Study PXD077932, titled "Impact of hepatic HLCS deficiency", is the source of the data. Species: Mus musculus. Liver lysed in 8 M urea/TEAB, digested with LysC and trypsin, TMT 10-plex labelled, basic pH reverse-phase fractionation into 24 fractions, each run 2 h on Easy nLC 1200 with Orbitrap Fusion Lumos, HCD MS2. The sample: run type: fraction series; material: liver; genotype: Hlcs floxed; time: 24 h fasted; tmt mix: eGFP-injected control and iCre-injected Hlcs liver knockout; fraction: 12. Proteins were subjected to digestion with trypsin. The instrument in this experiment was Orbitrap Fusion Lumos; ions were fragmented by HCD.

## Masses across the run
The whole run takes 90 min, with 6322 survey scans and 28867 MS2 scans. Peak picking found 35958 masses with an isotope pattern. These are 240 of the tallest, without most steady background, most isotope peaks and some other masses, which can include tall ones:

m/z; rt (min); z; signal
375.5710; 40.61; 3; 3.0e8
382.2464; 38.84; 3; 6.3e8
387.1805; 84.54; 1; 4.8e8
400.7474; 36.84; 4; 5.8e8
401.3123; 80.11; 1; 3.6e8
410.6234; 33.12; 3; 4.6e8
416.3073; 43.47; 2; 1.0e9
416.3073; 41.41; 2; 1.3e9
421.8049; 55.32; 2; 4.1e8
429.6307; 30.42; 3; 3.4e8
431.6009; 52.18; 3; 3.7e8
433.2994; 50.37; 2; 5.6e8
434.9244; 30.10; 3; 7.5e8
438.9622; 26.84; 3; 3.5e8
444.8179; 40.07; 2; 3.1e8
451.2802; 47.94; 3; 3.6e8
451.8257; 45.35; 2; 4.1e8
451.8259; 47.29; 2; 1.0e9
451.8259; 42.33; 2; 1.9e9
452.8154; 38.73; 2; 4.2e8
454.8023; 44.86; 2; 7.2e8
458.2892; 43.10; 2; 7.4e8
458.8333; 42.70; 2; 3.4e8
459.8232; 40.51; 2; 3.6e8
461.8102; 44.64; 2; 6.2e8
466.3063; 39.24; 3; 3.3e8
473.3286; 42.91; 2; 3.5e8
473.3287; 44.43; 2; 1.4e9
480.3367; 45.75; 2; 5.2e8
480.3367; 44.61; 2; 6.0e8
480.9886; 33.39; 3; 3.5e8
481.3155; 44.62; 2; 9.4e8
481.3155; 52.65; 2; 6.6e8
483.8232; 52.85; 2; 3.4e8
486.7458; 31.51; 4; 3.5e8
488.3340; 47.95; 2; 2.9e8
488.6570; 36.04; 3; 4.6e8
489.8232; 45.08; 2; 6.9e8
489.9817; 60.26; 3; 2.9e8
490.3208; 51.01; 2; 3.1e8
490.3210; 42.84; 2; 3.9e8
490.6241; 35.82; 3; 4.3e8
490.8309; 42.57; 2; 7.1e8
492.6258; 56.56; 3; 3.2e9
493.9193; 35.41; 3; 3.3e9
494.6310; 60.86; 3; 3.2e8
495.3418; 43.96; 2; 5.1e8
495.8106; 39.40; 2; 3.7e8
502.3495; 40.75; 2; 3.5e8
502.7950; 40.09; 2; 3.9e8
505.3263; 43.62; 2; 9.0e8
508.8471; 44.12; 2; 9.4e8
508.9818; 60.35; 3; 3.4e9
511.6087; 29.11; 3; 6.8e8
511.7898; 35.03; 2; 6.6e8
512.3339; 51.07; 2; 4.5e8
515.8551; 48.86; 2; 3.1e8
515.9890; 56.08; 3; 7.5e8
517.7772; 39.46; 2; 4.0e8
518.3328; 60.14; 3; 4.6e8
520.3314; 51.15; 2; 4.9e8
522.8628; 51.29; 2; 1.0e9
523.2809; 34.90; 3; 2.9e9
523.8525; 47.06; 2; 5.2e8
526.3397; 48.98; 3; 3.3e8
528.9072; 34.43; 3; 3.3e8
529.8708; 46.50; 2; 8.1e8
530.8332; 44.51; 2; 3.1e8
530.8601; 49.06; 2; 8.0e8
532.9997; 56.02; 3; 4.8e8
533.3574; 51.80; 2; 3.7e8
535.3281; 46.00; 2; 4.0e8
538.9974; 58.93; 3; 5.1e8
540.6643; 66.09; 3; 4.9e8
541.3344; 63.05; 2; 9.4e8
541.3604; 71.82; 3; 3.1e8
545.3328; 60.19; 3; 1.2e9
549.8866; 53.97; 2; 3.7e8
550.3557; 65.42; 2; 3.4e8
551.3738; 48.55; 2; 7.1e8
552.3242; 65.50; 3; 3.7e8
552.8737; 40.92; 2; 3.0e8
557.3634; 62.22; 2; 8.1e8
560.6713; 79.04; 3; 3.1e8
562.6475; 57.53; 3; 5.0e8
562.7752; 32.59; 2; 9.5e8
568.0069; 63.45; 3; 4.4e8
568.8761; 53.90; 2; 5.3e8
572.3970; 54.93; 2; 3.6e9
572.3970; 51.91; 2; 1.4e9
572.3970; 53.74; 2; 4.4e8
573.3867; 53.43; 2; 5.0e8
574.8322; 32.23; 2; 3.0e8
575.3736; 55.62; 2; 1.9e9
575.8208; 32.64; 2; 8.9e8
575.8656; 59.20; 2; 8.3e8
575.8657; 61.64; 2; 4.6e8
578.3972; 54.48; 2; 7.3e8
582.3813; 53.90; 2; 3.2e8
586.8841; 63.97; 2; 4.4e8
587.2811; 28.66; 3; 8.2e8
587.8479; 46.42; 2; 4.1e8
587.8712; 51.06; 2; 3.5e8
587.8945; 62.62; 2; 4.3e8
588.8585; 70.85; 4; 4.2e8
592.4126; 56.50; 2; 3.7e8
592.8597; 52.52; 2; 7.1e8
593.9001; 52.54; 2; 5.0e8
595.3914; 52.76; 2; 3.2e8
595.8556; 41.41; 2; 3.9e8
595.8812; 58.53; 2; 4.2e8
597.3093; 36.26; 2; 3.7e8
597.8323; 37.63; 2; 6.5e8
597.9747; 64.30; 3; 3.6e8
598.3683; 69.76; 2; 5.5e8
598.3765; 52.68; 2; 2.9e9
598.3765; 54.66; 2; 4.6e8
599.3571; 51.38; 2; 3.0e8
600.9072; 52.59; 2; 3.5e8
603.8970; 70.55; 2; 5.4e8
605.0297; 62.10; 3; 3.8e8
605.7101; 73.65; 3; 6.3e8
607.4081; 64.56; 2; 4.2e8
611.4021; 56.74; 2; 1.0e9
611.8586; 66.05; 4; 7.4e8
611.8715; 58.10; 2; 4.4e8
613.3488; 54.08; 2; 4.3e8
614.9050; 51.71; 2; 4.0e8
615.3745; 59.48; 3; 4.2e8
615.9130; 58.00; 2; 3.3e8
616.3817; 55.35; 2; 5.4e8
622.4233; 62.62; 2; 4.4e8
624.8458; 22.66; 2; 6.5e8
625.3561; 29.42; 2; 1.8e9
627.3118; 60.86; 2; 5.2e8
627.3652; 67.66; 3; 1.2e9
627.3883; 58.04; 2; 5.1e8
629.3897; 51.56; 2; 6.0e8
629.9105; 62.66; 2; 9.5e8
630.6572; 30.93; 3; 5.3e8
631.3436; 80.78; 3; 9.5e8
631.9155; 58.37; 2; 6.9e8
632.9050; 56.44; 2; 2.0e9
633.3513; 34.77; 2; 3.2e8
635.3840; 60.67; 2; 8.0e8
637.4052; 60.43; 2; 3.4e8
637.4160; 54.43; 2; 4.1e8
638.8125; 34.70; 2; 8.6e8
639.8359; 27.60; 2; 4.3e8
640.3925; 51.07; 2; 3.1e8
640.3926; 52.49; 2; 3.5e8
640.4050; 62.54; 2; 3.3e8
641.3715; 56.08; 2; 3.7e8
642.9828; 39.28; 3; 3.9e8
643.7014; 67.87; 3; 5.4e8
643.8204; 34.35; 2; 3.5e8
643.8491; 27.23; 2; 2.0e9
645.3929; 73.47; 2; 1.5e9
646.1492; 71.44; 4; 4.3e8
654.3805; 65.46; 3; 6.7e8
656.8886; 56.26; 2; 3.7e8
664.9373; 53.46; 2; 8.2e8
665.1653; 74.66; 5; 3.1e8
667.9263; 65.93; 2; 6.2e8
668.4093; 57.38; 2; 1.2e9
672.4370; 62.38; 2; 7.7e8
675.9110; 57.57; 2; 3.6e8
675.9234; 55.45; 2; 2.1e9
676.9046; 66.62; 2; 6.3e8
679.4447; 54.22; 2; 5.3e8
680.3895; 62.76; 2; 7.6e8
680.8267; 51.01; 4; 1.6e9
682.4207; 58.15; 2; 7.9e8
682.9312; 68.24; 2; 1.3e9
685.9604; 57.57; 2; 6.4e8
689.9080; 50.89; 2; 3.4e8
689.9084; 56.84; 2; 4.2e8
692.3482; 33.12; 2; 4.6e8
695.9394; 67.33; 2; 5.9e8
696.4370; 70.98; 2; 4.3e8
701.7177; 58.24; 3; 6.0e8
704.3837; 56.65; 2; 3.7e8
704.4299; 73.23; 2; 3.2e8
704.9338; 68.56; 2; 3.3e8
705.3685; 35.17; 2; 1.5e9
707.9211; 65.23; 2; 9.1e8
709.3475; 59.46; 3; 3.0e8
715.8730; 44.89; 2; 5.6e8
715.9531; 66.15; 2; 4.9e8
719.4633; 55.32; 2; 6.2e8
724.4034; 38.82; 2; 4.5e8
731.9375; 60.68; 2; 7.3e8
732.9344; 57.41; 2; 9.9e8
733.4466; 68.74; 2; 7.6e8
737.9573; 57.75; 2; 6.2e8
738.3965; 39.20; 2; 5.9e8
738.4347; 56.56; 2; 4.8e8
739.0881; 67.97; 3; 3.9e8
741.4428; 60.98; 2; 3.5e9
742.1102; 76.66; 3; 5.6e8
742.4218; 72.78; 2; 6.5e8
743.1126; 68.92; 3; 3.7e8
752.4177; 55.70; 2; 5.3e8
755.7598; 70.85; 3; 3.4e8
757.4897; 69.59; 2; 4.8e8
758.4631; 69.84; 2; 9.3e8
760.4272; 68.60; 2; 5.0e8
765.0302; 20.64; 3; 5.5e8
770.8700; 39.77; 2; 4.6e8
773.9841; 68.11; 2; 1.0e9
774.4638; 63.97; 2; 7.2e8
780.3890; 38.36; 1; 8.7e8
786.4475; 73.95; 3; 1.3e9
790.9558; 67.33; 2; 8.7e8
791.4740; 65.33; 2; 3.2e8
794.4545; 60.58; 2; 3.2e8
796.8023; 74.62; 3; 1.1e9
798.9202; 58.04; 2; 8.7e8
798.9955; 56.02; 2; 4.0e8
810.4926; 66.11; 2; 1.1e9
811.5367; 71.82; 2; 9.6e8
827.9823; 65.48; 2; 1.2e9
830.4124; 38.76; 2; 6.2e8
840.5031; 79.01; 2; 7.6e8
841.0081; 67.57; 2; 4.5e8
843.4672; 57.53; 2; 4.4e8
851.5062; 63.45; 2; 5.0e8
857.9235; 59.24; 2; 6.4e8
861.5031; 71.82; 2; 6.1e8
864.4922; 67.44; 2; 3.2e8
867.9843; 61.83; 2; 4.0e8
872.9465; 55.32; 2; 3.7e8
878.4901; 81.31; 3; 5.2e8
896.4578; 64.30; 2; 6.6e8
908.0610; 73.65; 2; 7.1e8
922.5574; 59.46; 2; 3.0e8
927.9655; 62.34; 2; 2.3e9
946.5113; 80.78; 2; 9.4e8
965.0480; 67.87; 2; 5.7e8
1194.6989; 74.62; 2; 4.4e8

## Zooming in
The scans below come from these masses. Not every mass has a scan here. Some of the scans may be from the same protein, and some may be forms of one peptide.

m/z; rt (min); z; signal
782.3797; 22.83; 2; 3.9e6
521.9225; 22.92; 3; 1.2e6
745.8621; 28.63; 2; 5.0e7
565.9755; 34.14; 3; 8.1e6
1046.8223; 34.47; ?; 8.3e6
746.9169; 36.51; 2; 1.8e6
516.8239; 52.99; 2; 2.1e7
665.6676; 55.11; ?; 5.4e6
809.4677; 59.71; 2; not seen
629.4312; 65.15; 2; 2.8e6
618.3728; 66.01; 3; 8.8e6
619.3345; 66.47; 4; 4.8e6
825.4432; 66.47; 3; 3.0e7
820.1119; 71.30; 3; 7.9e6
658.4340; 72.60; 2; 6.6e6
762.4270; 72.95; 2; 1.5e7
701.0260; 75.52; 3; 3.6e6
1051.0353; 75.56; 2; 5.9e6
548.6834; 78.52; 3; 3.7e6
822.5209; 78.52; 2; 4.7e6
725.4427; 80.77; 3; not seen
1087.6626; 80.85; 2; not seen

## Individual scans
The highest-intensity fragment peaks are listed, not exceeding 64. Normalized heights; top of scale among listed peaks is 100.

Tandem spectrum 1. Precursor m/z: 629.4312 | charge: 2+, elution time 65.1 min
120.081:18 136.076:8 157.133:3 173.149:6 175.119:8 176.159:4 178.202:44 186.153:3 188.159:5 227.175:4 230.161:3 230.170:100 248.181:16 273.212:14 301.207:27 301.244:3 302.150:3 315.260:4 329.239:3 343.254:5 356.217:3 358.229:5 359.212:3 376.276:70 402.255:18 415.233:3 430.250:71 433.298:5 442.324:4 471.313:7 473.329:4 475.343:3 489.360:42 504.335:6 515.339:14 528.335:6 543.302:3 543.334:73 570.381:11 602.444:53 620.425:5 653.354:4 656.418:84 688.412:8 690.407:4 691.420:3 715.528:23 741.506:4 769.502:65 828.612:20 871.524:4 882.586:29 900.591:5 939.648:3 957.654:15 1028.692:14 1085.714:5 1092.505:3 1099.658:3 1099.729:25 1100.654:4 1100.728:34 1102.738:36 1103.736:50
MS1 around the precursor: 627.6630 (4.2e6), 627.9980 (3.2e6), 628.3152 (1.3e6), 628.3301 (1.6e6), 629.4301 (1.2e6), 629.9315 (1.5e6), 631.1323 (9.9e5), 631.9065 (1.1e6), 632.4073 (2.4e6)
Ions assigned: 376.276 [y1 +K(tmt)], 489.360 [y2 +L], 602.444 [y3 +L], 715.528 [y4 +I], 828.612 [y5 +L], 957.654 [y6 +E], 301.207 [b1 +(tmt)-A], 430.250 [b2 +E], 543.334 [b3 +L], 656.418 [b4 +I], 769.502 [b5 +L], 882.586 [b6 +L], 939.648 [y6-18], 273.212 [a1], 402.255 [a2], 515.339 [a3], 741.506 [a5], 620.425 [parent-18^2], 227.175 [LI internal], 356.217 [ELI internal], 230.170 [tag ion]
Proposed sequence: (tmt)-AELILLK(tmt)
Match confidence: highly likely
Other possibilities: (tmt)-AELLILK(tmt) [less likely]
Leucine and isoleucine cannot be told apart here.
Protein: GRIP and coiled-coil domain-containing protein 2 (Gcc2, Q8CHG3) (or a close relative)

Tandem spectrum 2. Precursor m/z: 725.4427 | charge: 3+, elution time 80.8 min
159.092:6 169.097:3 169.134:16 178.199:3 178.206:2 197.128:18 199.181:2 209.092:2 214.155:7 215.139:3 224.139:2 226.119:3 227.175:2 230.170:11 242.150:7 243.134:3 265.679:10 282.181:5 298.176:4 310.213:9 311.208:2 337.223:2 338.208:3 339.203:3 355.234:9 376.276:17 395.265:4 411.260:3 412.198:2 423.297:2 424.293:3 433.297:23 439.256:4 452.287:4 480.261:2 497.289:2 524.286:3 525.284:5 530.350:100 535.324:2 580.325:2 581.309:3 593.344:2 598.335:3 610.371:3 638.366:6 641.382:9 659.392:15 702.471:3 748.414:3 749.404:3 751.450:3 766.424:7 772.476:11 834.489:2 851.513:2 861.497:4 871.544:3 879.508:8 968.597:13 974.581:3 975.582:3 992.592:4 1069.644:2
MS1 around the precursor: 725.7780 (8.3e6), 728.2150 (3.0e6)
Ions assigned: 376.276 [y1 +K(tmt)], 433.297 [y2 +G], 530.350 [y3 +P], 265.679 [y3^2], 659.392 [y4 +E], 772.476 [y5 +L], 871.544 [y6 +V], 968.597 [y7 +P], 1069.644 [y8 +T], 535.324 [y8^2], 242.150 [b2 +QL], 355.234 [b3 +L], 598.335 [b5 +WG], 766.424 [b7 +PA], 879.508 [b8 +L], 992.592 [b9 +L], 641.382 [y4-18], 224.139 [b2-18], 337.223 [b3-18], 338.208 [b3-17], 524.286 [b4-17], 580.325 [b5-18], 581.309 [b5-17], 748.414 [b7-18], 749.404 [b7-17], 861.497 [b8-18], 974.581 [b9-18], 214.155 [a2], 851.513 [a8], 169.097 [PA internal], 169.134 [PV-28 internal], 197.128 [PV internal], 199.181 [LL-28 internal], 215.139 [IT internal], 226.119 [GPA internal], 227.175 [LL internal], 243.134 [LE internal], 282.181 [PAL internal], 298.176 [TPV internal], 310.213 [PVL internal], 339.203 [GPAL internal], 395.265 [PALL internal], 411.260 [ITPV internal], 412.198 [WGPA internal], 439.256 [PVLE internal], 159.092 [immonium W], 230.170 [tag ion], 975.582 [b9-18 isotope]
Proposed sequence: QLLWGPALLITPVLEPGK(tmt)
Match confidence: almost certain
Other possibilities: n/a
Protein: Lysosomal alpha-glucosidase (Gaa, P70699)

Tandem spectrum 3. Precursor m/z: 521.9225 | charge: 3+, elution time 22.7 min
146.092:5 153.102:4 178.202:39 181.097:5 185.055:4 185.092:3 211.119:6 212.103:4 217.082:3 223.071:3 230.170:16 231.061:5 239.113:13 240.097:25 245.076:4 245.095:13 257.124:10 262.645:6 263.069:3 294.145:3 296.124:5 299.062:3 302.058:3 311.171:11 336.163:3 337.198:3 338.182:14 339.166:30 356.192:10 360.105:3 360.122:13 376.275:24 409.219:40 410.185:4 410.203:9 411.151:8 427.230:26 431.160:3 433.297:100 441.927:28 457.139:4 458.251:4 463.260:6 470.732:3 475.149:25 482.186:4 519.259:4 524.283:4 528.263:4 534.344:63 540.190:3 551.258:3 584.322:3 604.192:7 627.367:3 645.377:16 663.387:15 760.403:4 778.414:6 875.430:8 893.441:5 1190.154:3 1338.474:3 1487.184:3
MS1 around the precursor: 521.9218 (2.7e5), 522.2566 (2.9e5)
Ions assigned: 376.275 [y1 +K(tmt)], 433.297 [y2 +G], 534.344 [y3 +T], 663.387 [y4 +E], 778.414 [y5 +D], 893.441 [y6 +D], 257.124 [b2 +QQ], 356.192 [b3 +V], 427.230 [b4 +A], 524.283 [b5 +P], 645.377 [y4-18], 760.403 [y5-18], 875.430 [y6-18], 239.113 [b2-18], 240.097 [b2-17], 338.182 [b3-18], 339.166 [b3-17], 409.219 [b4-18], 410.203 [b4-17], 217.082 [DE-28 internal], 231.061 [DD internal], 245.076 [DE internal], 245.095 [PM(ox) internal], 263.069 [M(ox)D internal], 360.105 [DDE internal], 360.122 [PM(ox)D internal], 431.160 [APM(ox)D internal], 475.149 [PM(ox)DD internal], 604.192 [PM(ox)DDE internal], 230.170 [tag ion]
Proposed sequence: QQVAPM(ox)DDETGK(tmt)
Match confidence: almost certain
Other possibilities: n/a
Protein: Spectrin alpha chain, non-erythrocytic 1 (Sptan1, P16546)

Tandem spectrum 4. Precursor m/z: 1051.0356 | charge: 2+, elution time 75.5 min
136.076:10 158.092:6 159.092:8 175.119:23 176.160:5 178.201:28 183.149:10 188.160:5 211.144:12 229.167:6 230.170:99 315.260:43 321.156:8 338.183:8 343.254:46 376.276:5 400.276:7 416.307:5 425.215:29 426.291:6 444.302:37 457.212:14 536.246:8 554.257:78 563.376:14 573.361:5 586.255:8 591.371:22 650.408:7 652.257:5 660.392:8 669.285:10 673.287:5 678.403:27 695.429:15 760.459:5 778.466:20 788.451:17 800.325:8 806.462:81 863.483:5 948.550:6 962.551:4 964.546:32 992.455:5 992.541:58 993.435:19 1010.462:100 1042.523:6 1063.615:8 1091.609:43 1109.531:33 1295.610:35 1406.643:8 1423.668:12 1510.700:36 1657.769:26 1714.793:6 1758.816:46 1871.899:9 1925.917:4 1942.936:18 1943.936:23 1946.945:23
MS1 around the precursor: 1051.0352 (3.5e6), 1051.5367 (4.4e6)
Ions assigned: 175.119 [y1 +R], 338.183 [y2 +Y], 425.215 [y3 +S], 554.257 [y4 +E], 669.285 [y5 +D], 800.325 [y6 +M], 457.212 [y7^2 +L], 1010.462 [y8 +P], 1109.531 [y9 +V], 1295.610 [y10 +W], 1423.668 [y11 +Q], 1510.700 [y12 +S], 1657.769 [y13 +F], 1758.816 [y14 +T], 343.254 [b1 +(tmt)-I], 444.302 [b2 +T], 591.371 [b3 +F], 678.403 [b4 +S], 806.462 [b5 +Q], 992.541 [b6 +W], 1091.609 [b7 +V], 158.092 [y1-17], 321.156 [y2-17], 536.246 [y4-18], 652.257 [y5-17], 992.455 [y8-18], 993.435 [y8-17], 1406.643 [y11-17], 426.291 [b2-18], 573.361 [b3-18], 660.392 [b4-18], 788.451 [b5-18], 315.260 [a1], 416.307 [a2], 563.376 [a3], 650.408 [a4], 778.466 [a5], 964.546 [a6], 1063.615 [a7], 1042.523 [parent-17^2], 183.149 [PL-28 internal], 211.144 [PL internal], 586.255 [PLMDE internal], 673.287 [PLMDES internal], 136.076 [immonium Y], 159.092 [immonium W], 230.170 [tag ion]
Proposed sequence: (tmt)-ITFSQWVPLMDESYR
Match confidence: almost certain
Other possibilities: n/a
Protein: Bifunctional epoxide hydrolase 2 (Ephx2, P34914)

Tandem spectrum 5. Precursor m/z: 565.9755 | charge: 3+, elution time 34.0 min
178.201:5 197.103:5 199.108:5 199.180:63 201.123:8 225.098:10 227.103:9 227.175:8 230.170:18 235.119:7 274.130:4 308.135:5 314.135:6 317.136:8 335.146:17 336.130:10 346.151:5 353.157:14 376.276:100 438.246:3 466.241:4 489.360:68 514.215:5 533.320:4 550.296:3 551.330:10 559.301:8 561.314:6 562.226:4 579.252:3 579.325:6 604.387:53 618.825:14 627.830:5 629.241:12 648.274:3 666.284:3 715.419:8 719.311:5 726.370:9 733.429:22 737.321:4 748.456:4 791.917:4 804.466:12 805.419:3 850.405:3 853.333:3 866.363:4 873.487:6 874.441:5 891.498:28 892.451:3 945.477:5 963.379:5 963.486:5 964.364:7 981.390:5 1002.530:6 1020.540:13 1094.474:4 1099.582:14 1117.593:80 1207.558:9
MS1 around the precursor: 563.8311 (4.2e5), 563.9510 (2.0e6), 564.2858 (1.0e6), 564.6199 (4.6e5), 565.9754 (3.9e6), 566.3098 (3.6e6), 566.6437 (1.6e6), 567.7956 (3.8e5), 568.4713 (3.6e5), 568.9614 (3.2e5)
Ions assigned: 376.276 [y1 +K(tmt)], 489.360 [y2 +L], 604.387 [y3 +D], 733.429 [y4 +E], 804.466 [y5 +A], 891.498 [y6 +S], 1020.540 [y7 +E], 1117.593 [y8 +P], 559.301 [y8^2], 627.830 [y9^2 +H], 791.917 [y12^2 +IQS], 227.175 [b2 +LI], 579.325 [b5 +QSH], 805.419 [b7 +PE], 892.451 [b8 +S], 963.486 [b9 +A], 1207.558 [b11 +ED], 715.419 [y4-18], 873.487 [y6-18], 1002.530 [y7-18], 1099.582 [y8-18], 550.296 [y8-18^2], 618.825 [y9-18^2], 726.370 [y11-18^2], 561.314 [b5-18], 874.441 [b8-18], 945.477 [b9-18], 199.180 [a2], 551.330 [a5], 197.103 [SH-28 internal], 199.108 [PE-28 internal], 225.098 [SH internal], 227.103 [PE internal], 235.119 [HP internal], 314.135 [PES internal], 335.146 [QSH-18 internal], 353.157 [QSH internal], 466.241 [IQSH internal], 514.215 [PESAE internal], 629.241 [PESAED internal], 230.170 [tag ion]
Proposed sequence: LIQSHPESAEDLK(tmt)
Match confidence: almost certain
Other possibilities: n/a
Protein: Spectrin alpha chain, non-erythrocytic 1 (Sptan1, P16546)

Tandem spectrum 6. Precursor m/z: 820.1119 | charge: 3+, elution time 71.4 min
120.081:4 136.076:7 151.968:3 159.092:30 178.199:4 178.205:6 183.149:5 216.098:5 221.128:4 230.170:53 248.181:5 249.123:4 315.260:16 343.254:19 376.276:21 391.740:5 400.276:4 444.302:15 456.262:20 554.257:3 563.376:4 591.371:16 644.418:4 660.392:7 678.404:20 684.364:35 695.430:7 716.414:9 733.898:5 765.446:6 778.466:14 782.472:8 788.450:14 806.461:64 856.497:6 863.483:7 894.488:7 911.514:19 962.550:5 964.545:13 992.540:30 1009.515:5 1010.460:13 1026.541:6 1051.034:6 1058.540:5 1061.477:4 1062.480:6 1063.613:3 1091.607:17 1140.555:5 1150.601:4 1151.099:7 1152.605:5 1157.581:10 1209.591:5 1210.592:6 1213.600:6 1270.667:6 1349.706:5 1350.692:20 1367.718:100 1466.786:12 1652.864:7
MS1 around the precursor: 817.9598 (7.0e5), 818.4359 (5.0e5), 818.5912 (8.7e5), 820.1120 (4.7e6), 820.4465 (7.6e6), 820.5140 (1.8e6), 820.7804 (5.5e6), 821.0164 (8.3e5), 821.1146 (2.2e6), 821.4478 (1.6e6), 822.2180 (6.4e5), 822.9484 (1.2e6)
Against scan 4, the neutral mass is about 357.26 Da heavier. Shared peaks include scan 4's b1, b2, b3, b4, b5, b6 and b7. Moved by the same mass: scan 4's y3 to 782.472 (y4 here), y4 to 911.514 (y5 here), y5 to 1026.541 (y6 here), y6 to 1157.581 (y7 here), y8 to 1367.718 (y9 here).
Ions assigned: 376.276 [y1 +K(tmt)], 782.472 [y4 +SYR], 391.740 [y4^2], 911.514 [y5 +E], 456.262 [y5^2], 1026.541 [y6 +D], 1157.581 [y7 +M], 1270.667 [y8 +L], 1367.718 [y9 +P], 684.364 [y9^2], 1466.786 [y10 +V], 733.898 [y10^2], 1652.864 [y11 +W], 1058.540 [y15^2], 343.254 [b1 +(tmt)-I], 444.302 [b2 +T], 591.371 [b3 +F], 678.404 [b4 +S], 806.461 [b5 +Q], 992.540 [b6 +W], 1091.607 [b7 +V], 765.446 [y4-17], 894.488 [y5-17], 1009.515 [y6-17], 1140.555 [y7-17], 1349.706 [y9-18], 1350.692 [y9-17], 660.392 [b4-18], 788.450 [b5-18], 315.260 [a1], 563.376 [a3], 778.466 [a5], 964.545 [a6], 1063.613 [a7], 216.098 [SQ internal], 221.128 [TF-28 internal], 249.123 [TF internal], 120.081 [immonium F], 136.076 [immonium Y], 159.092 [immonium W], 230.170 [tag ion]
Proposed sequence: (tmt)-ITFSQWVPLMDESYRK(tmt)
Match confidence: almost certain
Other possibilities: n/a
Protein: Bifunctional epoxide hydrolase 2 (Ephx2, P34914)

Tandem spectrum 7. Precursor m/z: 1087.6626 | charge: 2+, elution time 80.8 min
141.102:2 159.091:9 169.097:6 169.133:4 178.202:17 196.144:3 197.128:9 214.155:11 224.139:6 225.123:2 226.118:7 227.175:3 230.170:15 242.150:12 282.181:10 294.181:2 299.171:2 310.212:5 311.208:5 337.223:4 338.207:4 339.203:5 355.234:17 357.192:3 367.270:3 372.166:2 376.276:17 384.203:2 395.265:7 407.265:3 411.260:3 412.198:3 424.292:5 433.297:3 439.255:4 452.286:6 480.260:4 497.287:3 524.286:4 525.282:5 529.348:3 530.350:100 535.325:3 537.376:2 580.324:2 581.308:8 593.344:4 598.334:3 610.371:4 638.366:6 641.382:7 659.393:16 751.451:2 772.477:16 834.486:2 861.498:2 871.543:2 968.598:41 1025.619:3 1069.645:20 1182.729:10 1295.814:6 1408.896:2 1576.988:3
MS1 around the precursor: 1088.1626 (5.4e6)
Same neutral mass as scan 2, in a different charge state and at about the same time. Shared peaks include that scan's y1, y2, y3, y4, y5, y6, y7 and y8.
Ions assigned: 376.276 [y1 +K(tmt)], 433.297 [y2 +G], 530.350 [y3 +P], 659.393 [y4 +E], 772.477 [y5 +L], 871.543 [y6 +V], 968.598 [y7 +P], 1069.645 [y8 +T], 1182.729 [y9 +I], 1295.814 [y10 +L], 1408.896 [y11 +L], 1576.988 [y13 +PA], 242.150 [b2 +QL], 355.234 [b3 +L], 598.334 [b5 +WG], 641.382 [y4-18], 224.139 [b2-18], 225.123 [b2-17], 337.223 [b3-18], 338.207 [b3-17], 524.286 [b4-17], 580.324 [b5-18], 581.308 [b5-17], 861.498 [b8-18], 214.155 [a2], 141.102 [PA-28 internal], 169.097 [PA internal], 169.133 [PV-28 internal], 197.128 [PV internal], 226.118 [GPA internal], 227.175 [LL internal], 282.181 [PAL internal], 310.212 [PVL internal], 339.203 [GPAL internal], 357.192 [LWG internal], 395.265 [PALL internal], 411.260 [ITPV internal], 412.198 [WGPA internal], 439.255 [PVLE internal], 159.091 [immonium W], 230.170 [tag ion]
Proposed sequence: QLLWGPALLITPVLEPGK(tmt)
Match confidence: almost certain
Other possibilities: n/a
Protein: Lysosomal alpha-glucosidase (Gaa, P70699)

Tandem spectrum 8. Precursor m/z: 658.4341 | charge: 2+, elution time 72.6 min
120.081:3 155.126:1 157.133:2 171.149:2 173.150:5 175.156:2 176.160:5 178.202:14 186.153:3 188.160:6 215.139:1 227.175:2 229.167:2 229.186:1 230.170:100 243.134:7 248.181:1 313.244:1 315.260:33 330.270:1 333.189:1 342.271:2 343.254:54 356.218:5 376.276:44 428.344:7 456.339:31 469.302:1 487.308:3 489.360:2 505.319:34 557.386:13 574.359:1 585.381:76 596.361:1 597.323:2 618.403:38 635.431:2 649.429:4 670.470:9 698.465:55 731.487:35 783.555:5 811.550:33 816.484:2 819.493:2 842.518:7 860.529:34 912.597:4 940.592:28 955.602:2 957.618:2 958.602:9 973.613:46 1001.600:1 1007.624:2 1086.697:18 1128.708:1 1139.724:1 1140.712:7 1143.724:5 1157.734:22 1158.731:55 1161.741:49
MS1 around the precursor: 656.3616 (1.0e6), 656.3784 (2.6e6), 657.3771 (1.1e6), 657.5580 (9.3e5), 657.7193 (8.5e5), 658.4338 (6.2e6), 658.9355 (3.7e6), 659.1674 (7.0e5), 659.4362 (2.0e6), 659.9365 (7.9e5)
Ions assigned: 376.276 [y1 +K(tmt)], 505.319 [y2 +E], 618.403 [y3 +L], 731.487 [y4 +L], 860.529 [y5 +E], 973.613 [y6 +I], 487.308 [y6^2], 343.254 [b1 +(tmt)-L], 456.339 [b2 +I], 585.381 [b3 +E], 698.465 [b4 +L], 811.550 [b5 +L], 940.592 [b6 +E], 842.518 [y5-18], 955.602 [y6-18], 315.260 [a1], 428.344 [a2], 557.386 [a3], 670.470 [a4], 783.555 [a5], 912.597 [a6], 649.429 [parent-18^2], 215.139 [IE-28 internal], 227.175 [LL internal], 243.134 [IE internal], 356.218 [IEL internal], 469.302 [IELL internal], 230.170 [tag ion]
Proposed sequence: (tmt)-LIELLEK(tmt)
Match confidence: more likely than not
Other possibilities: (tmt)-LLELLEK(tmt) [less likely]; (tmt)-IIEIIEK(tmt) [less likely]; (tmt)-ILELIEK(tmt) [less likely]
Leucine and isoleucine cannot be told apart here.
Protein: Clathrin heavy chain 1 (Cltc, Q68FD5) (or a close relative)

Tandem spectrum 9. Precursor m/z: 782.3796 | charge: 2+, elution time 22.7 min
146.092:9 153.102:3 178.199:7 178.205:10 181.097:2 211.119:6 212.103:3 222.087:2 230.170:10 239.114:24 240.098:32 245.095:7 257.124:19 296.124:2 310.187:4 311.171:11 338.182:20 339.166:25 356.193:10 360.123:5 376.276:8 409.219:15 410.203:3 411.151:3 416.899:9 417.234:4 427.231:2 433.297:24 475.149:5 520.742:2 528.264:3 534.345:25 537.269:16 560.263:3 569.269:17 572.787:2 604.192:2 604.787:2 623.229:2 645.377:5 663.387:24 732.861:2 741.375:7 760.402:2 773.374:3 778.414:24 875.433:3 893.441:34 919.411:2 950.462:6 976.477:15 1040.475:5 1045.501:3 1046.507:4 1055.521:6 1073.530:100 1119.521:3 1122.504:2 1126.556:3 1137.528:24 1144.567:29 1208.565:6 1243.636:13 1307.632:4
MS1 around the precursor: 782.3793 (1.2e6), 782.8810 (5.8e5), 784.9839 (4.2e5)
Same neutral mass as scan 3, at another charge and at about the same time. Shared peaks include that scan's b3, b4, y1, y2, y3, y4, y5 and y6.
Ions assigned: 376.276 [y1 +K(tmt)], 433.297 [y2 +G], 534.345 [y3 +T], 663.387 [y4 +E], 778.414 [y5 +D], 893.441 [y6 +D], 1040.475 [y7 +M(ox)], 520.742 [y7^2], 1137.528 [y8 +P], 569.269 [y8^2], 1208.565 [y9 +A], 604.787 [y9^2], 1307.632 [y10 +V], 257.124 [b2 +QQ], 356.193 [b3 +V], 427.231 [b4 +A], 645.377 [y4-18], 760.402 [y5-18], 875.433 [y6-18], 976.477 [y7-64], 1073.530 [y8-64], 1119.521 [y8-18], 537.269 [y8-64^2], 560.263 [y8-18^2], 1144.567 [y9-64], 572.787 [y9-64^2], 1243.636 [y10-64], 239.114 [b2-18], 240.098 [b2-17], 338.182 [b3-18], 339.166 [b3-17], 409.219 [b4-18], 410.203 [b4-17], 773.374 [parent-18^2], 245.095 [PM(ox) internal], 360.123 [PM(ox)D internal], 475.149 [PM(ox)DD internal], 604.192 [PM(ox)DDE internal], 230.170 [tag ion]
Proposed sequence: QQVAPM(ox)DDETGK(tmt)
Match confidence: almost certain
Other possibilities: n/a
Protein: Spectrin alpha chain, non-erythrocytic 1 (Sptan1, P16546)

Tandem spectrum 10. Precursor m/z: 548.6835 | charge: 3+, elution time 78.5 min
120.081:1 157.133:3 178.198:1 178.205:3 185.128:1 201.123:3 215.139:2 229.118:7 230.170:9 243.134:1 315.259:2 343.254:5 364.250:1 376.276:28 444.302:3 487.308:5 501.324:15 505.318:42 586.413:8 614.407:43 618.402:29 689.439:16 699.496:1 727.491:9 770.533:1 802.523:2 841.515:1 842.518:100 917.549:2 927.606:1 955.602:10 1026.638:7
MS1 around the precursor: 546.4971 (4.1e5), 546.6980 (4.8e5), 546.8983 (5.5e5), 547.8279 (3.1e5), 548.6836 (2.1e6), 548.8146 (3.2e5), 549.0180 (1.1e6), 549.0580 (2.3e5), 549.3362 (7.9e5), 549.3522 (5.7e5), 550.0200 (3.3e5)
Ions assigned: 376.276 [y1 +K(tmt)], 505.318 [y2 +E], 618.402 [y3 +L], 689.439 [y4 +A], 802.523 [y5 +L], 917.549 [y6 +D], 343.254 [b1 +(tmt)-L], 444.302 [b2 +T], 501.324 [b3 +G], 614.407 [b4 +L], 727.491 [b5 +L], 842.518 [b6 +D], 955.602 [b7 +L], 1026.638 [b8 +A], 487.308 [y2-18], 315.259 [a1], 586.413 [a4], 699.496 [a5], 927.606 [a7], 157.133 [LA-28 internal], 185.128 [LA internal], 201.123 [LD-28 internal], 215.139 [LE-28 internal], 229.118 [LD internal], 243.134 [LE internal], 230.170 [tag ion]
Proposed sequence: (tmt)-LTGLLDLALEK(tmt)
Match confidence: almost certain
Other possibilities: n/a
Protein: Pancreatic alpha-amylase 2a5 (Amy2a5, P00688)

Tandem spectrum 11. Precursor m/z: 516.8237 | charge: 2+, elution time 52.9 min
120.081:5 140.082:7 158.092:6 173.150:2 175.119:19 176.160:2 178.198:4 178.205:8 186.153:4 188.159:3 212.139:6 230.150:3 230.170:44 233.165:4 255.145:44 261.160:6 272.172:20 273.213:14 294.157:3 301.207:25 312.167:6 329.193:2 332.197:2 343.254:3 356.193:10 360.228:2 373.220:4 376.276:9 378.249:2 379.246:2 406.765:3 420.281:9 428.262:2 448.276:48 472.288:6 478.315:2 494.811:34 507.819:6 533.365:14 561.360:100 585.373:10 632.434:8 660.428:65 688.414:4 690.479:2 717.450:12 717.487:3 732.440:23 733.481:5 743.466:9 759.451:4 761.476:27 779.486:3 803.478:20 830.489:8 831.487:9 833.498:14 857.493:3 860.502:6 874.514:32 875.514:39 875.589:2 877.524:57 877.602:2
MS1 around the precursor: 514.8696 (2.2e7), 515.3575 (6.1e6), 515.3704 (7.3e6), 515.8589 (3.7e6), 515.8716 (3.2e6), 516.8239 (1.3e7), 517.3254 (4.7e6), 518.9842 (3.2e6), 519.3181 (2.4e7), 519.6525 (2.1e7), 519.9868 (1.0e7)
Ions assigned: 175.119 [y1 +R], 272.172 [y2 +P], 373.220 [y3 +T], 472.288 [y4 +V], 585.373 [y5 +L], 732.440 [y6 +F], 301.207 [b1 +(tmt)-A], 448.276 [b2 +F], 561.360 [b3 +L], 660.428 [b4 +V], 761.476 [b5 +T], 158.092 [y1-17], 255.145 [y2-17], 356.193 [y3-17], 743.466 [b5-18], 273.213 [a1], 420.281 [a2], 533.365 [a3], 632.434 [a4], 733.481 [a5], 507.819 [parent-18^2], 233.165 [FL-28 internal], 261.160 [FL internal], 360.228 [FLV internal], 120.081 [immonium F], 230.170 [tag ion]
Proposed sequence: (tmt)-AFLVTPR
Match confidence: almost certain
Other possibilities: n/a
Protein: Apolipoprotein M (Apom, Q9Z1R3)

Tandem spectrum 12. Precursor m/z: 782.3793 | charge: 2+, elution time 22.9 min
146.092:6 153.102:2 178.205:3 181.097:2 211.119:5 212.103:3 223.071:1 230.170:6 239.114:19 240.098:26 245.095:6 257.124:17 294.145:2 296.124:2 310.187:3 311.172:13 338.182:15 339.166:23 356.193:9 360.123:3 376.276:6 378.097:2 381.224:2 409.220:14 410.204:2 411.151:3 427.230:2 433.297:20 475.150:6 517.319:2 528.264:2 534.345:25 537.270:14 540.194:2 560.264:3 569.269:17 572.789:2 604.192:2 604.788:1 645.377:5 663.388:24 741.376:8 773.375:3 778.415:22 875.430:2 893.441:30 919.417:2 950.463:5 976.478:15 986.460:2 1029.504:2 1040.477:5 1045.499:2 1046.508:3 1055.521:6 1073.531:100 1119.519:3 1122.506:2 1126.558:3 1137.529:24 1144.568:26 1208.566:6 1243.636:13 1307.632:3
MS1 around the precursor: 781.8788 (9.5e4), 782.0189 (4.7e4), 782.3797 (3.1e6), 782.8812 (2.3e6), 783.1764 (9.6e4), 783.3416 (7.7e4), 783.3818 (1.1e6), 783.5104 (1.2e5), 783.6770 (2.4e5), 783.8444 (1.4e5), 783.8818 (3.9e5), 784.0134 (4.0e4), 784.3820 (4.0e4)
Same precursor as scan 9 and at about the same time. The peaks in common include scan 9's y5, y6, y7, y8, y8^2, y9, y9^2 and y10.
Ions assigned: 376.276 [y1 +K(tmt)], 433.297 [y2 +G], 534.345 [y3 +T], 663.388 [y4 +E], 778.415 [y5 +D], 893.441 [y6 +D], 1040.477 [y7 +M(ox)], 1137.529 [y8 +P], 569.269 [y8^2], 1208.566 [y9 +A], 604.788 [y9^2], 1307.632 [y10 +V], 257.124 [b2 +QQ], 356.193 [b3 +V], 427.230 [b4 +A], 517.319 [y3-17], 645.377 [y4-18], 875.430 [y6-18], 976.478 [y7-64], 1073.531 [y8-64], 1119.519 [y8-18], 537.270 [y8-64^2], 560.264 [y8-18^2], 1144.568 [y9-64], 572.789 [y9-64^2], 1243.636 [y10-64], 239.114 [b2-18], 240.098 [b2-17], 338.182 [b3-18], 339.166 [b3-17], 409.220 [b4-18], 410.204 [b4-17], 773.375 [parent-18^2], 245.095 [PM(ox) internal], 360.123 [PM(ox)D internal], 378.097 [M(ox)DD internal], 475.150 [PM(ox)DD internal], 604.192 [PM(ox)DDE internal], 230.170 [tag ion]
Proposed sequence: QQVAPM(ox)DDETGK(tmt)
Match confidence: almost certain
Other possibilities: n/a
Protein: Spectrin alpha chain, non-erythrocytic 1 (Sptan1, P16546)

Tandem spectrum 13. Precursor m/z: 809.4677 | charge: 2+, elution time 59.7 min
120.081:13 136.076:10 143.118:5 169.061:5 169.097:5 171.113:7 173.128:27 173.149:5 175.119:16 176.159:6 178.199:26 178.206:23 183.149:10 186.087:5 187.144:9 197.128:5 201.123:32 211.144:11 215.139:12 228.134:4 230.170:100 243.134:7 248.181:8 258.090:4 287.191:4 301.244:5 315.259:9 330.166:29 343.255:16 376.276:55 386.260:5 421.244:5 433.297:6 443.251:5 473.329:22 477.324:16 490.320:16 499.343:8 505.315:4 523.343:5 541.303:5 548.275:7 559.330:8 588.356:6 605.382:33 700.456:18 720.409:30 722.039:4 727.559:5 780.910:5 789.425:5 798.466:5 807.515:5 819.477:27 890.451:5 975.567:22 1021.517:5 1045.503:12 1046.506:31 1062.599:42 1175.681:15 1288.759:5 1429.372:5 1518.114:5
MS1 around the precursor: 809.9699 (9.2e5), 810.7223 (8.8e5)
Ions assigned: 376.276 [y1 +K(tmt)], 477.324 [y2 +T], 605.382 [y3 +Q], 720.409 [y4 +D], 819.477 [y5 +V], 975.567 [y7 +GV], 1062.599 [y8 +S], 1175.681 [y9 +L], 1288.759 [y10 +L], 201.123 [b2 +TV], 330.166 [b3 +E], 443.251 [b4 +L], 173.128 [a2], 230.170 [tag ion]
Proposed sequence: TVELLSGVVDQTK(tmt)
Match confidence: almost certain
Other possibilities: n/a
Protein: Electrogenic aspartate/glutamate antiporter SLC25A13, mitochondrial (Slc25a13, Q9QXX4)

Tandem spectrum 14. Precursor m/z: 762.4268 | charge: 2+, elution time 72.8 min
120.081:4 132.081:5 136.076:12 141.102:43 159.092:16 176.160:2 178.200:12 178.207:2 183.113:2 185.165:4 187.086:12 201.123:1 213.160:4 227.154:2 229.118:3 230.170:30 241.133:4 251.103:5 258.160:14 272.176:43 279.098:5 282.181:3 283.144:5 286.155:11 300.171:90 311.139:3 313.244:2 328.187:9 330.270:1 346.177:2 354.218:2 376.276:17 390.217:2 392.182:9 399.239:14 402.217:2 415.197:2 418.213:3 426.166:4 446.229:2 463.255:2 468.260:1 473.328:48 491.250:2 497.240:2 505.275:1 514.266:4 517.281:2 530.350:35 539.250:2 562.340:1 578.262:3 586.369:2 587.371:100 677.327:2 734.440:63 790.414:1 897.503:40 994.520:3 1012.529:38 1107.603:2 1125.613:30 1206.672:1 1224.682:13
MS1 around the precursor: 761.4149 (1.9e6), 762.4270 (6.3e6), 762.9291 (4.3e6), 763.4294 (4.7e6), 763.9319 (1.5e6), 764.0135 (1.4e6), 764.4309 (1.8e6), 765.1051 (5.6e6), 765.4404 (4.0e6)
Ions assigned: 376.276 [y1 +K(tmt)], 473.328 [y2 +P], 530.350 [y3 +G], 587.371 [y4 +G], 734.440 [y5 +F], 897.503 [y6 +Y], 1012.529 [y7 +D], 1125.613 [y8 +L], 1224.682 [y9 +V], 300.171 [b2 +IW], 399.239 [b3 +V], 790.414 [b6 +LDY], 1107.603 [y8-18], 1206.672 [y9-18], 272.176 [a2], 185.165 [VL-28 internal], 201.123 [LD-28 internal], 213.160 [VL internal], 229.118 [LD internal], 251.103 [DY-28 internal], 258.160 [WV-28 internal], 279.098 [DY internal], 283.144 [YF-28 internal], 286.155 [WV internal], 311.139 [YF internal], 328.187 [VLD internal], 392.182 [LDY internal], 426.166 [DYF internal], 491.250 [VLDY internal], 514.266 [WVLD internal], 539.250 [LDYF internal], 120.081 [immonium F], 136.076 [immonium Y], 159.092 [immonium W], 230.170 [tag ion]
Proposed sequence: IWVLDYFGGPK(tmt)
Match confidence: almost certain
Other possibilities: n/a
Protein: Protein CREG1 (Creg1, O88668)

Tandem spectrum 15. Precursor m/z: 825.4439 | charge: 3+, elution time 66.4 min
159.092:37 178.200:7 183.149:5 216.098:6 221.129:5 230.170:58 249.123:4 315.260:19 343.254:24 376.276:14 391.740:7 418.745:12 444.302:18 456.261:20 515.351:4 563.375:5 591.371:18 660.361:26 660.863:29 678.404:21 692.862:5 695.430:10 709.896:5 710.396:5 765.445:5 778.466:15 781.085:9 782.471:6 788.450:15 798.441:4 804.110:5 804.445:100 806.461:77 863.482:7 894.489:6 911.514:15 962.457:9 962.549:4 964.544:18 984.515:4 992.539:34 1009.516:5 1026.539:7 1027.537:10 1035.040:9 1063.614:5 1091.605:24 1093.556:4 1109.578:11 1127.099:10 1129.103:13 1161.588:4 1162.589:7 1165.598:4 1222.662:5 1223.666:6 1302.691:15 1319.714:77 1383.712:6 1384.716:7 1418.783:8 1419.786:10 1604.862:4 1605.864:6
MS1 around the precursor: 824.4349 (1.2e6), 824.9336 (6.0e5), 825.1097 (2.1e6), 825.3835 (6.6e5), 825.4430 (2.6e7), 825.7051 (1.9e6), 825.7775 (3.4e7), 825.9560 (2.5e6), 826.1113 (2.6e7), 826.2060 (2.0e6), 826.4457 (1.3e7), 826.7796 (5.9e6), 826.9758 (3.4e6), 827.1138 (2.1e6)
Against scan 6, this peptide measures about 16.00 Da heavier. Recurring here: that scan's b6, b7, y1, y4, y4^2, y5, y5^2 and y6. Shifted by that mass: scan 6's y9 to 1383.712.
Ions assigned: 376.276 [y1 +K(tmt)], 782.471 [y4 +SYR], 391.740 [y4^2], 911.514 [y5 +E], 456.261 [y5^2], 1026.539 [y6 +D], 1383.712 [y9 +PLM(ox)], 343.254 [b1 +(tmt)-I], 444.302 [b2 +T], 591.371 [b3 +F], 678.404 [b4 +S], 806.461 [b5 +Q], 992.539 [b6 +W], 1091.605 [b7 +V], 515.351 [y2-17], 765.445 [y4-17], 894.489 [y5-17], 1009.516 [y6-17], 1109.578 [y7-64], 1222.662 [y8-64], 1319.714 [y9-64], 1418.783 [y10-64], 1604.862 [y11-64], 788.450 [b5-18], 315.260 [a1], 563.375 [a3], 778.466 [a5], 964.544 [a6], 1063.614 [a7], 804.110 [parent-64^3], 216.098 [SQ internal], 221.129 [TF-28 internal], 249.123 [TF internal], 159.092 [immonium W], 230.170 [tag ion], 1223.666 [y8-64 isotope], 1384.716 [y9 isotope], 1419.786 [y10-64 isotope], 1605.864 [y11-64 isotope]
Proposed sequence: (tmt)-ITFSQWVPLM(ox)DESYRK(tmt)
Match confidence: almost certain
Other possibilities: n/a
Protein: Bifunctional epoxide hydrolase 2 (Ephx2, P34914)

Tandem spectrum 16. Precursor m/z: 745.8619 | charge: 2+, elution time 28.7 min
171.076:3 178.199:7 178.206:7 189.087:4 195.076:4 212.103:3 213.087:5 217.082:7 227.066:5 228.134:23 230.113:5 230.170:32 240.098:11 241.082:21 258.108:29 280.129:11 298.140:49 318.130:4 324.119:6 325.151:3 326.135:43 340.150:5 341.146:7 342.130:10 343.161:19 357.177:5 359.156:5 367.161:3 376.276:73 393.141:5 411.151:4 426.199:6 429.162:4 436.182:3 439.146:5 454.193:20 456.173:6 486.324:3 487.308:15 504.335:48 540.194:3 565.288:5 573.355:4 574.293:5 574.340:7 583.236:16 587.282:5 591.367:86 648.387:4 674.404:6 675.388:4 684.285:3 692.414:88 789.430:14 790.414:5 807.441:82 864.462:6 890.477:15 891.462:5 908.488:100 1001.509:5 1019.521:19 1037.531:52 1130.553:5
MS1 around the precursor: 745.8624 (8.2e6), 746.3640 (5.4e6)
Ions assigned: none made
Proposed sequence: none found

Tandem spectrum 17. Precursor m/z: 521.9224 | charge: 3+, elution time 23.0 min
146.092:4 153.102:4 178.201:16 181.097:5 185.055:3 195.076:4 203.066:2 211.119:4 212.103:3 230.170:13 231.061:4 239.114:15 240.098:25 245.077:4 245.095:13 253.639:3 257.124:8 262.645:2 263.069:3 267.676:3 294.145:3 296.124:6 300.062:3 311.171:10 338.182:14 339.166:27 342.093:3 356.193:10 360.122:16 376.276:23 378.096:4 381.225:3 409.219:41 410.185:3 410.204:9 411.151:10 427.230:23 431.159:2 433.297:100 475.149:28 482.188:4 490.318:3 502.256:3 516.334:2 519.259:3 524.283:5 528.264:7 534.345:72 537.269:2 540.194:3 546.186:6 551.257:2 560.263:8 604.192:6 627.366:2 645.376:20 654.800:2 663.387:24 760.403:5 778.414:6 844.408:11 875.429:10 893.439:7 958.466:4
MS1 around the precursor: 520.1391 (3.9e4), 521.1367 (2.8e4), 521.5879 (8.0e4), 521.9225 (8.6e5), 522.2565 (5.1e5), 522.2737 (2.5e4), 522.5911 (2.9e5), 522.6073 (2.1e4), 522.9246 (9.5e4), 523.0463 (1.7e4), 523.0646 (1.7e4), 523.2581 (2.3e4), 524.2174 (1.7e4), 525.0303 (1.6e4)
The same precursor as scan 3 and at about the same time. Shared peaks include that scan's b4, b5, y1, y2, y3, y4, y5 and y6.
Ions assigned: 376.276 [y1 +K(tmt)], 433.297 [y2 +G], 534.345 [y3 +T], 267.676 [y3^2], 663.387 [y4 +E], 778.414 [y5 +D], 893.439 [y6 +D], 257.124 [b2 +QQ], 356.193 [b3 +V], 427.230 [b4 +A], 524.283 [b5 +P], 516.334 [y3-18], 645.376 [y4-18], 760.403 [y5-18], 875.429 [y6-18], 560.263 [y8-18^2], 239.114 [b2-18], 240.098 [b2-17], 338.182 [b3-18], 339.166 [b3-17], 409.219 [b4-18], 410.204 [b4-17], 203.066 [DD-28 internal], 231.061 [DD internal], 245.077 [DE internal], 245.095 [PM(ox) internal], 263.069 [M(ox)D internal], 360.122 [PM(ox)D internal], 378.096 [M(ox)DD internal], 431.159 [APM(ox)D internal], 475.149 [PM(ox)DD internal], 604.192 [PM(ox)DDE internal], 230.170 [tag ion]
Proposed sequence: QQVAPM(ox)DDETGK(tmt)
Match confidence: almost certain
Other possibilities: n/a
Protein: Spectrin alpha chain, non-erythrocytic 1 (Sptan1, P16546)

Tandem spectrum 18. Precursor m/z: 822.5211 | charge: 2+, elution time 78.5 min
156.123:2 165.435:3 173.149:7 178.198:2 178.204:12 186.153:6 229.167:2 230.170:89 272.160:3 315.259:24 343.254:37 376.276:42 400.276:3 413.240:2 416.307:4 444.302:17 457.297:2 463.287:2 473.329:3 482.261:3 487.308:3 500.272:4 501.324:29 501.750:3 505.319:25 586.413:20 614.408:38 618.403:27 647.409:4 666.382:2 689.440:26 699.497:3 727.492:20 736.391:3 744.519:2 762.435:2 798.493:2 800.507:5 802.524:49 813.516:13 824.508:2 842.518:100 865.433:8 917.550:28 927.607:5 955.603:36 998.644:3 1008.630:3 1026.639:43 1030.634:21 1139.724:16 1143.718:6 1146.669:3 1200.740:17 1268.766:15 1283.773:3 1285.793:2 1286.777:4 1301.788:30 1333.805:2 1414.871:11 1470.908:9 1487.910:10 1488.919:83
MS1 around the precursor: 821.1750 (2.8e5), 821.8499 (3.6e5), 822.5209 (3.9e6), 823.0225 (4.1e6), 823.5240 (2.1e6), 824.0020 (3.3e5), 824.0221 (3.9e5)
Same neutral mass as scan 10, in a different charge state and at about the same time. Recurring here: that scan's b7, b8, y1, y2, y3, y4, y5 and y6.
Ions assigned: 376.276 [y1 +K(tmt)], 505.319 [y2 +E], 618.403 [y3 +L], 689.440 [y4 +A], 802.524 [y5 +L], 917.550 [y6 +D], 1030.634 [y7 +L], 1143.718 [y8 +L], 1200.740 [y9 +G], 1301.788 [y10 +T], 343.254 [b1 +(tmt)-L], 444.302 [b2 +T], 501.324 [b3 +G], 614.408 [b4 +L], 727.492 [b5 +L], 842.518 [b6 +D], 955.603 [b7 +L], 1026.639 [b8 +A], 1139.724 [b9 +L], 1268.766 [b10 +E], 487.308 [y2-18], 1283.773 [y10-18], 824.508 [b6-18], 1008.630 [b8-18], 315.259 [a1], 416.307 [a2], 473.329 [a3], 586.413 [a4], 699.497 [a5], 927.607 [a7], 998.644 [a8], 813.516 [parent-18^2], 272.160 [TGL internal], 413.240 [LDLA internal], 230.170 [tag ion]
Proposed sequence: (tmt)-LTGLLDLALEK(tmt)
Match confidence: almost certain
Other possibilities: n/a
Protein: Pancreatic alpha-amylase 2a5 (Amy2a5, P00688)

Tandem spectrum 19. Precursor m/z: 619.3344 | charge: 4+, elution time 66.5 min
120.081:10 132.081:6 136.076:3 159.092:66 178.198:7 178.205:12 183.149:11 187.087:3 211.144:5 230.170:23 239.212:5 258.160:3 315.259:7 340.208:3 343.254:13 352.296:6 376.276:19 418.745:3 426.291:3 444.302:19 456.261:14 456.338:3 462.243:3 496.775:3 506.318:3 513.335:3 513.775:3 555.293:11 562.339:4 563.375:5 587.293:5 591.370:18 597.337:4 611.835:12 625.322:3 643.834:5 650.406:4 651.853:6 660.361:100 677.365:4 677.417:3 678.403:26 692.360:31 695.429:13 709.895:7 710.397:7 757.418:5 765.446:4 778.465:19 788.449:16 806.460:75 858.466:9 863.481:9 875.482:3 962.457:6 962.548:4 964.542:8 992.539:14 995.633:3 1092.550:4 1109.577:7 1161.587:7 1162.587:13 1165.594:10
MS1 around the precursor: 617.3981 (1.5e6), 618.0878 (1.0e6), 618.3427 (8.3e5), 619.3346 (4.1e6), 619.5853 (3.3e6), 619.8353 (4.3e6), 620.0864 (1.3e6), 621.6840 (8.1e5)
The same neutral mass as scan 15, at another charge and at about the same time. The peaks in common include that scan's b1, b2, b3, b4, b5, b6, y1 and y5^2.
Ions assigned: 376.276 [y1 +K(tmt)], 456.261 [y5^2], 513.775 [y6^2 +D], 587.293 [y7^2 +M(ox)], 643.834 [y8^2 +L], 692.360 [y9^2 +P], 343.254 [b1 +(tmt)-I], 444.302 [b2 +T], 591.370 [b3 +F], 678.403 [b4 +S], 806.460 [b5 +Q], 992.539 [b6 +W], 765.446 [y4-17], 1109.577 [y7-64], 555.293 [y7-64^2], 611.835 [y8-64^2], 660.361 [y9-64^2], 426.291 [b2-18], 788.449 [b5-18], 315.259 [a1], 563.375 [a3], 650.406 [a4], 778.465 [a5], 964.542 [a6], 183.149 [PL-28 internal], 211.144 [PL internal], 120.081 [immonium F], 136.076 [immonium Y], 159.092 [immonium W], 230.170 [tag ion]
Proposed sequence: (tmt)-ITFSQWVPLM(ox)DESYRK(tmt)
Match confidence: almost certain
Other possibilities: n/a
Protein: Bifunctional epoxide hydrolase 2 (Ephx2, P34914)

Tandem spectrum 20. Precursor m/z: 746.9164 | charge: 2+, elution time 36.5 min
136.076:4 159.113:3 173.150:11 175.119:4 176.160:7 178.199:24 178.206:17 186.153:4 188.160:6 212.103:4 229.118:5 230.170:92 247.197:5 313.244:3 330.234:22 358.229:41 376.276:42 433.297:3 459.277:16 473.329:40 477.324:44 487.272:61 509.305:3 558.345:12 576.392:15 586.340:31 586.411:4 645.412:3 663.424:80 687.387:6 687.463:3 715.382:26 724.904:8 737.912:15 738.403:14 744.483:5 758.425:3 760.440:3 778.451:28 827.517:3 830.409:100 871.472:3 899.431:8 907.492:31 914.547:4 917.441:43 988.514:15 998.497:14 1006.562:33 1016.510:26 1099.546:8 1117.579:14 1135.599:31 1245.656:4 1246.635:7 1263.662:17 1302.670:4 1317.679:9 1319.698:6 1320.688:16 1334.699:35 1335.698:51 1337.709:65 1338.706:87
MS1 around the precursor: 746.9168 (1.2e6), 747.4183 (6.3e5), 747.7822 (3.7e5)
Ions assigned: 376.276 [y1 +K(tmt)], 477.324 [y2 +T], 576.392 [y3 +V], 663.424 [y4 +S], 778.451 [y5 +D], 907.492 [y6 +E], 1006.562 [y7 +V], 1135.599 [y8 +E], 358.229 [b1 +(tmt)-Q], 487.272 [b2 +E], 586.340 [b3 +V], 715.382 [b4 +E], 830.409 [b5 +D], 917.441 [b6 +S], 1016.510 [b7 +V], 645.412 [y4-18], 760.440 [y5-18], 899.431 [b6-18], 998.497 [b7-18], 1099.546 [b8-18], 330.234 [a1], 459.277 [a2], 558.345 [a3], 687.387 [a4], 988.514 [a7], 737.912 [parent-18^2], 738.403 [parent-17^2], 229.118 [EV internal], 230.170 [tag ion]
Proposed sequence: (tmt)-QEVEDSVTK(tmt)
Match confidence: almost certain
Other possibilities: n/a
Protein: GRIP and coiled-coil domain-containing protein 2 (Gcc2, Q8CHG3)

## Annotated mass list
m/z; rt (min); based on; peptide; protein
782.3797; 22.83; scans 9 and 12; QQVAPM(ox)DDETGK(tmt); Sptan1
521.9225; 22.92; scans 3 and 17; QQVAPM(ox)DDETGK(tmt); Sptan1
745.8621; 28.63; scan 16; unknown; -
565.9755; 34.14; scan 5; LIQSHPESAEDLK(tmt); Sptan1
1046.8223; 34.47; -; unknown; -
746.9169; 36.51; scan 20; (tmt)-QEVEDSVTK(tmt); Gcc2
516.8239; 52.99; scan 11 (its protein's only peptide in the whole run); (tmt)-AFLVTPR; Apom (rests on one peptide)
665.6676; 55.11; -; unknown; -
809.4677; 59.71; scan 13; TVELLSGVVDQTK(tmt); Slc25a13
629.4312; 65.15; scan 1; (tmt)-AELILLK(tmt); Gcc2 (or a close relative)
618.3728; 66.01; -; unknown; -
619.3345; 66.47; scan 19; (tmt)-ITFSQWVPLM(ox)DESYRK(tmt); Ephx2
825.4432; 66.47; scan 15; (tmt)-ITFSQWVPLM(ox)DESYRK(tmt); Ephx2
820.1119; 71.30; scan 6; (tmt)-ITFSQWVPLMDESYRK(tmt); Ephx2
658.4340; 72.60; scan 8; (tmt)-LIELLEK(tmt) (I or L uncertain); Cltc (or a close relative)
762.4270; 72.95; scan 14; IWVLDYFGGPK(tmt); Creg1
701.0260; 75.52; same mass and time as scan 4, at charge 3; (tmt)-ITFSQWVPLMDESYR; Ephx2
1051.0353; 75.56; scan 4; (tmt)-ITFSQWVPLMDESYR; Ephx2
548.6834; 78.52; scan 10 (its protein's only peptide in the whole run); (tmt)-LTGLLDLALEK(tmt); Amy2a5 (rests on one peptide)
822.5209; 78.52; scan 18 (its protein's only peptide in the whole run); (tmt)-LTGLLDLALEK(tmt); Amy2a5 (rests on one peptide)
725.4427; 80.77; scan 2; QLLWGPALLITPVLEPGK(tmt); Gaa
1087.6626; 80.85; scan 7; QLLWGPALLITPVLEPGK(tmt); Gaa

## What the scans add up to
- Scans 1 and 20: 2 peptides of GRIP and coiled-coil domain-containing protein 2 (Gcc2, Q8CHG3). These scans cover residues 103-111 and 915-921 of its 1680 residues. 1 of the peptides could also come from a close relative.
- Scans 3, 5, 9, 12 and 17: 2 peptides of Spectrin alpha chain, non-erythrocytic 1 (Sptan1, P16546). These scans cover residues 958-969 and 1299-1311 of its 2472 residues.
- Scans 4, 6, 15 and 19: 2 peptides of Bifunctional epoxide hydrolase 2 (Ephx2, P34914). These scans cover residues 58-73 of its 554 residues.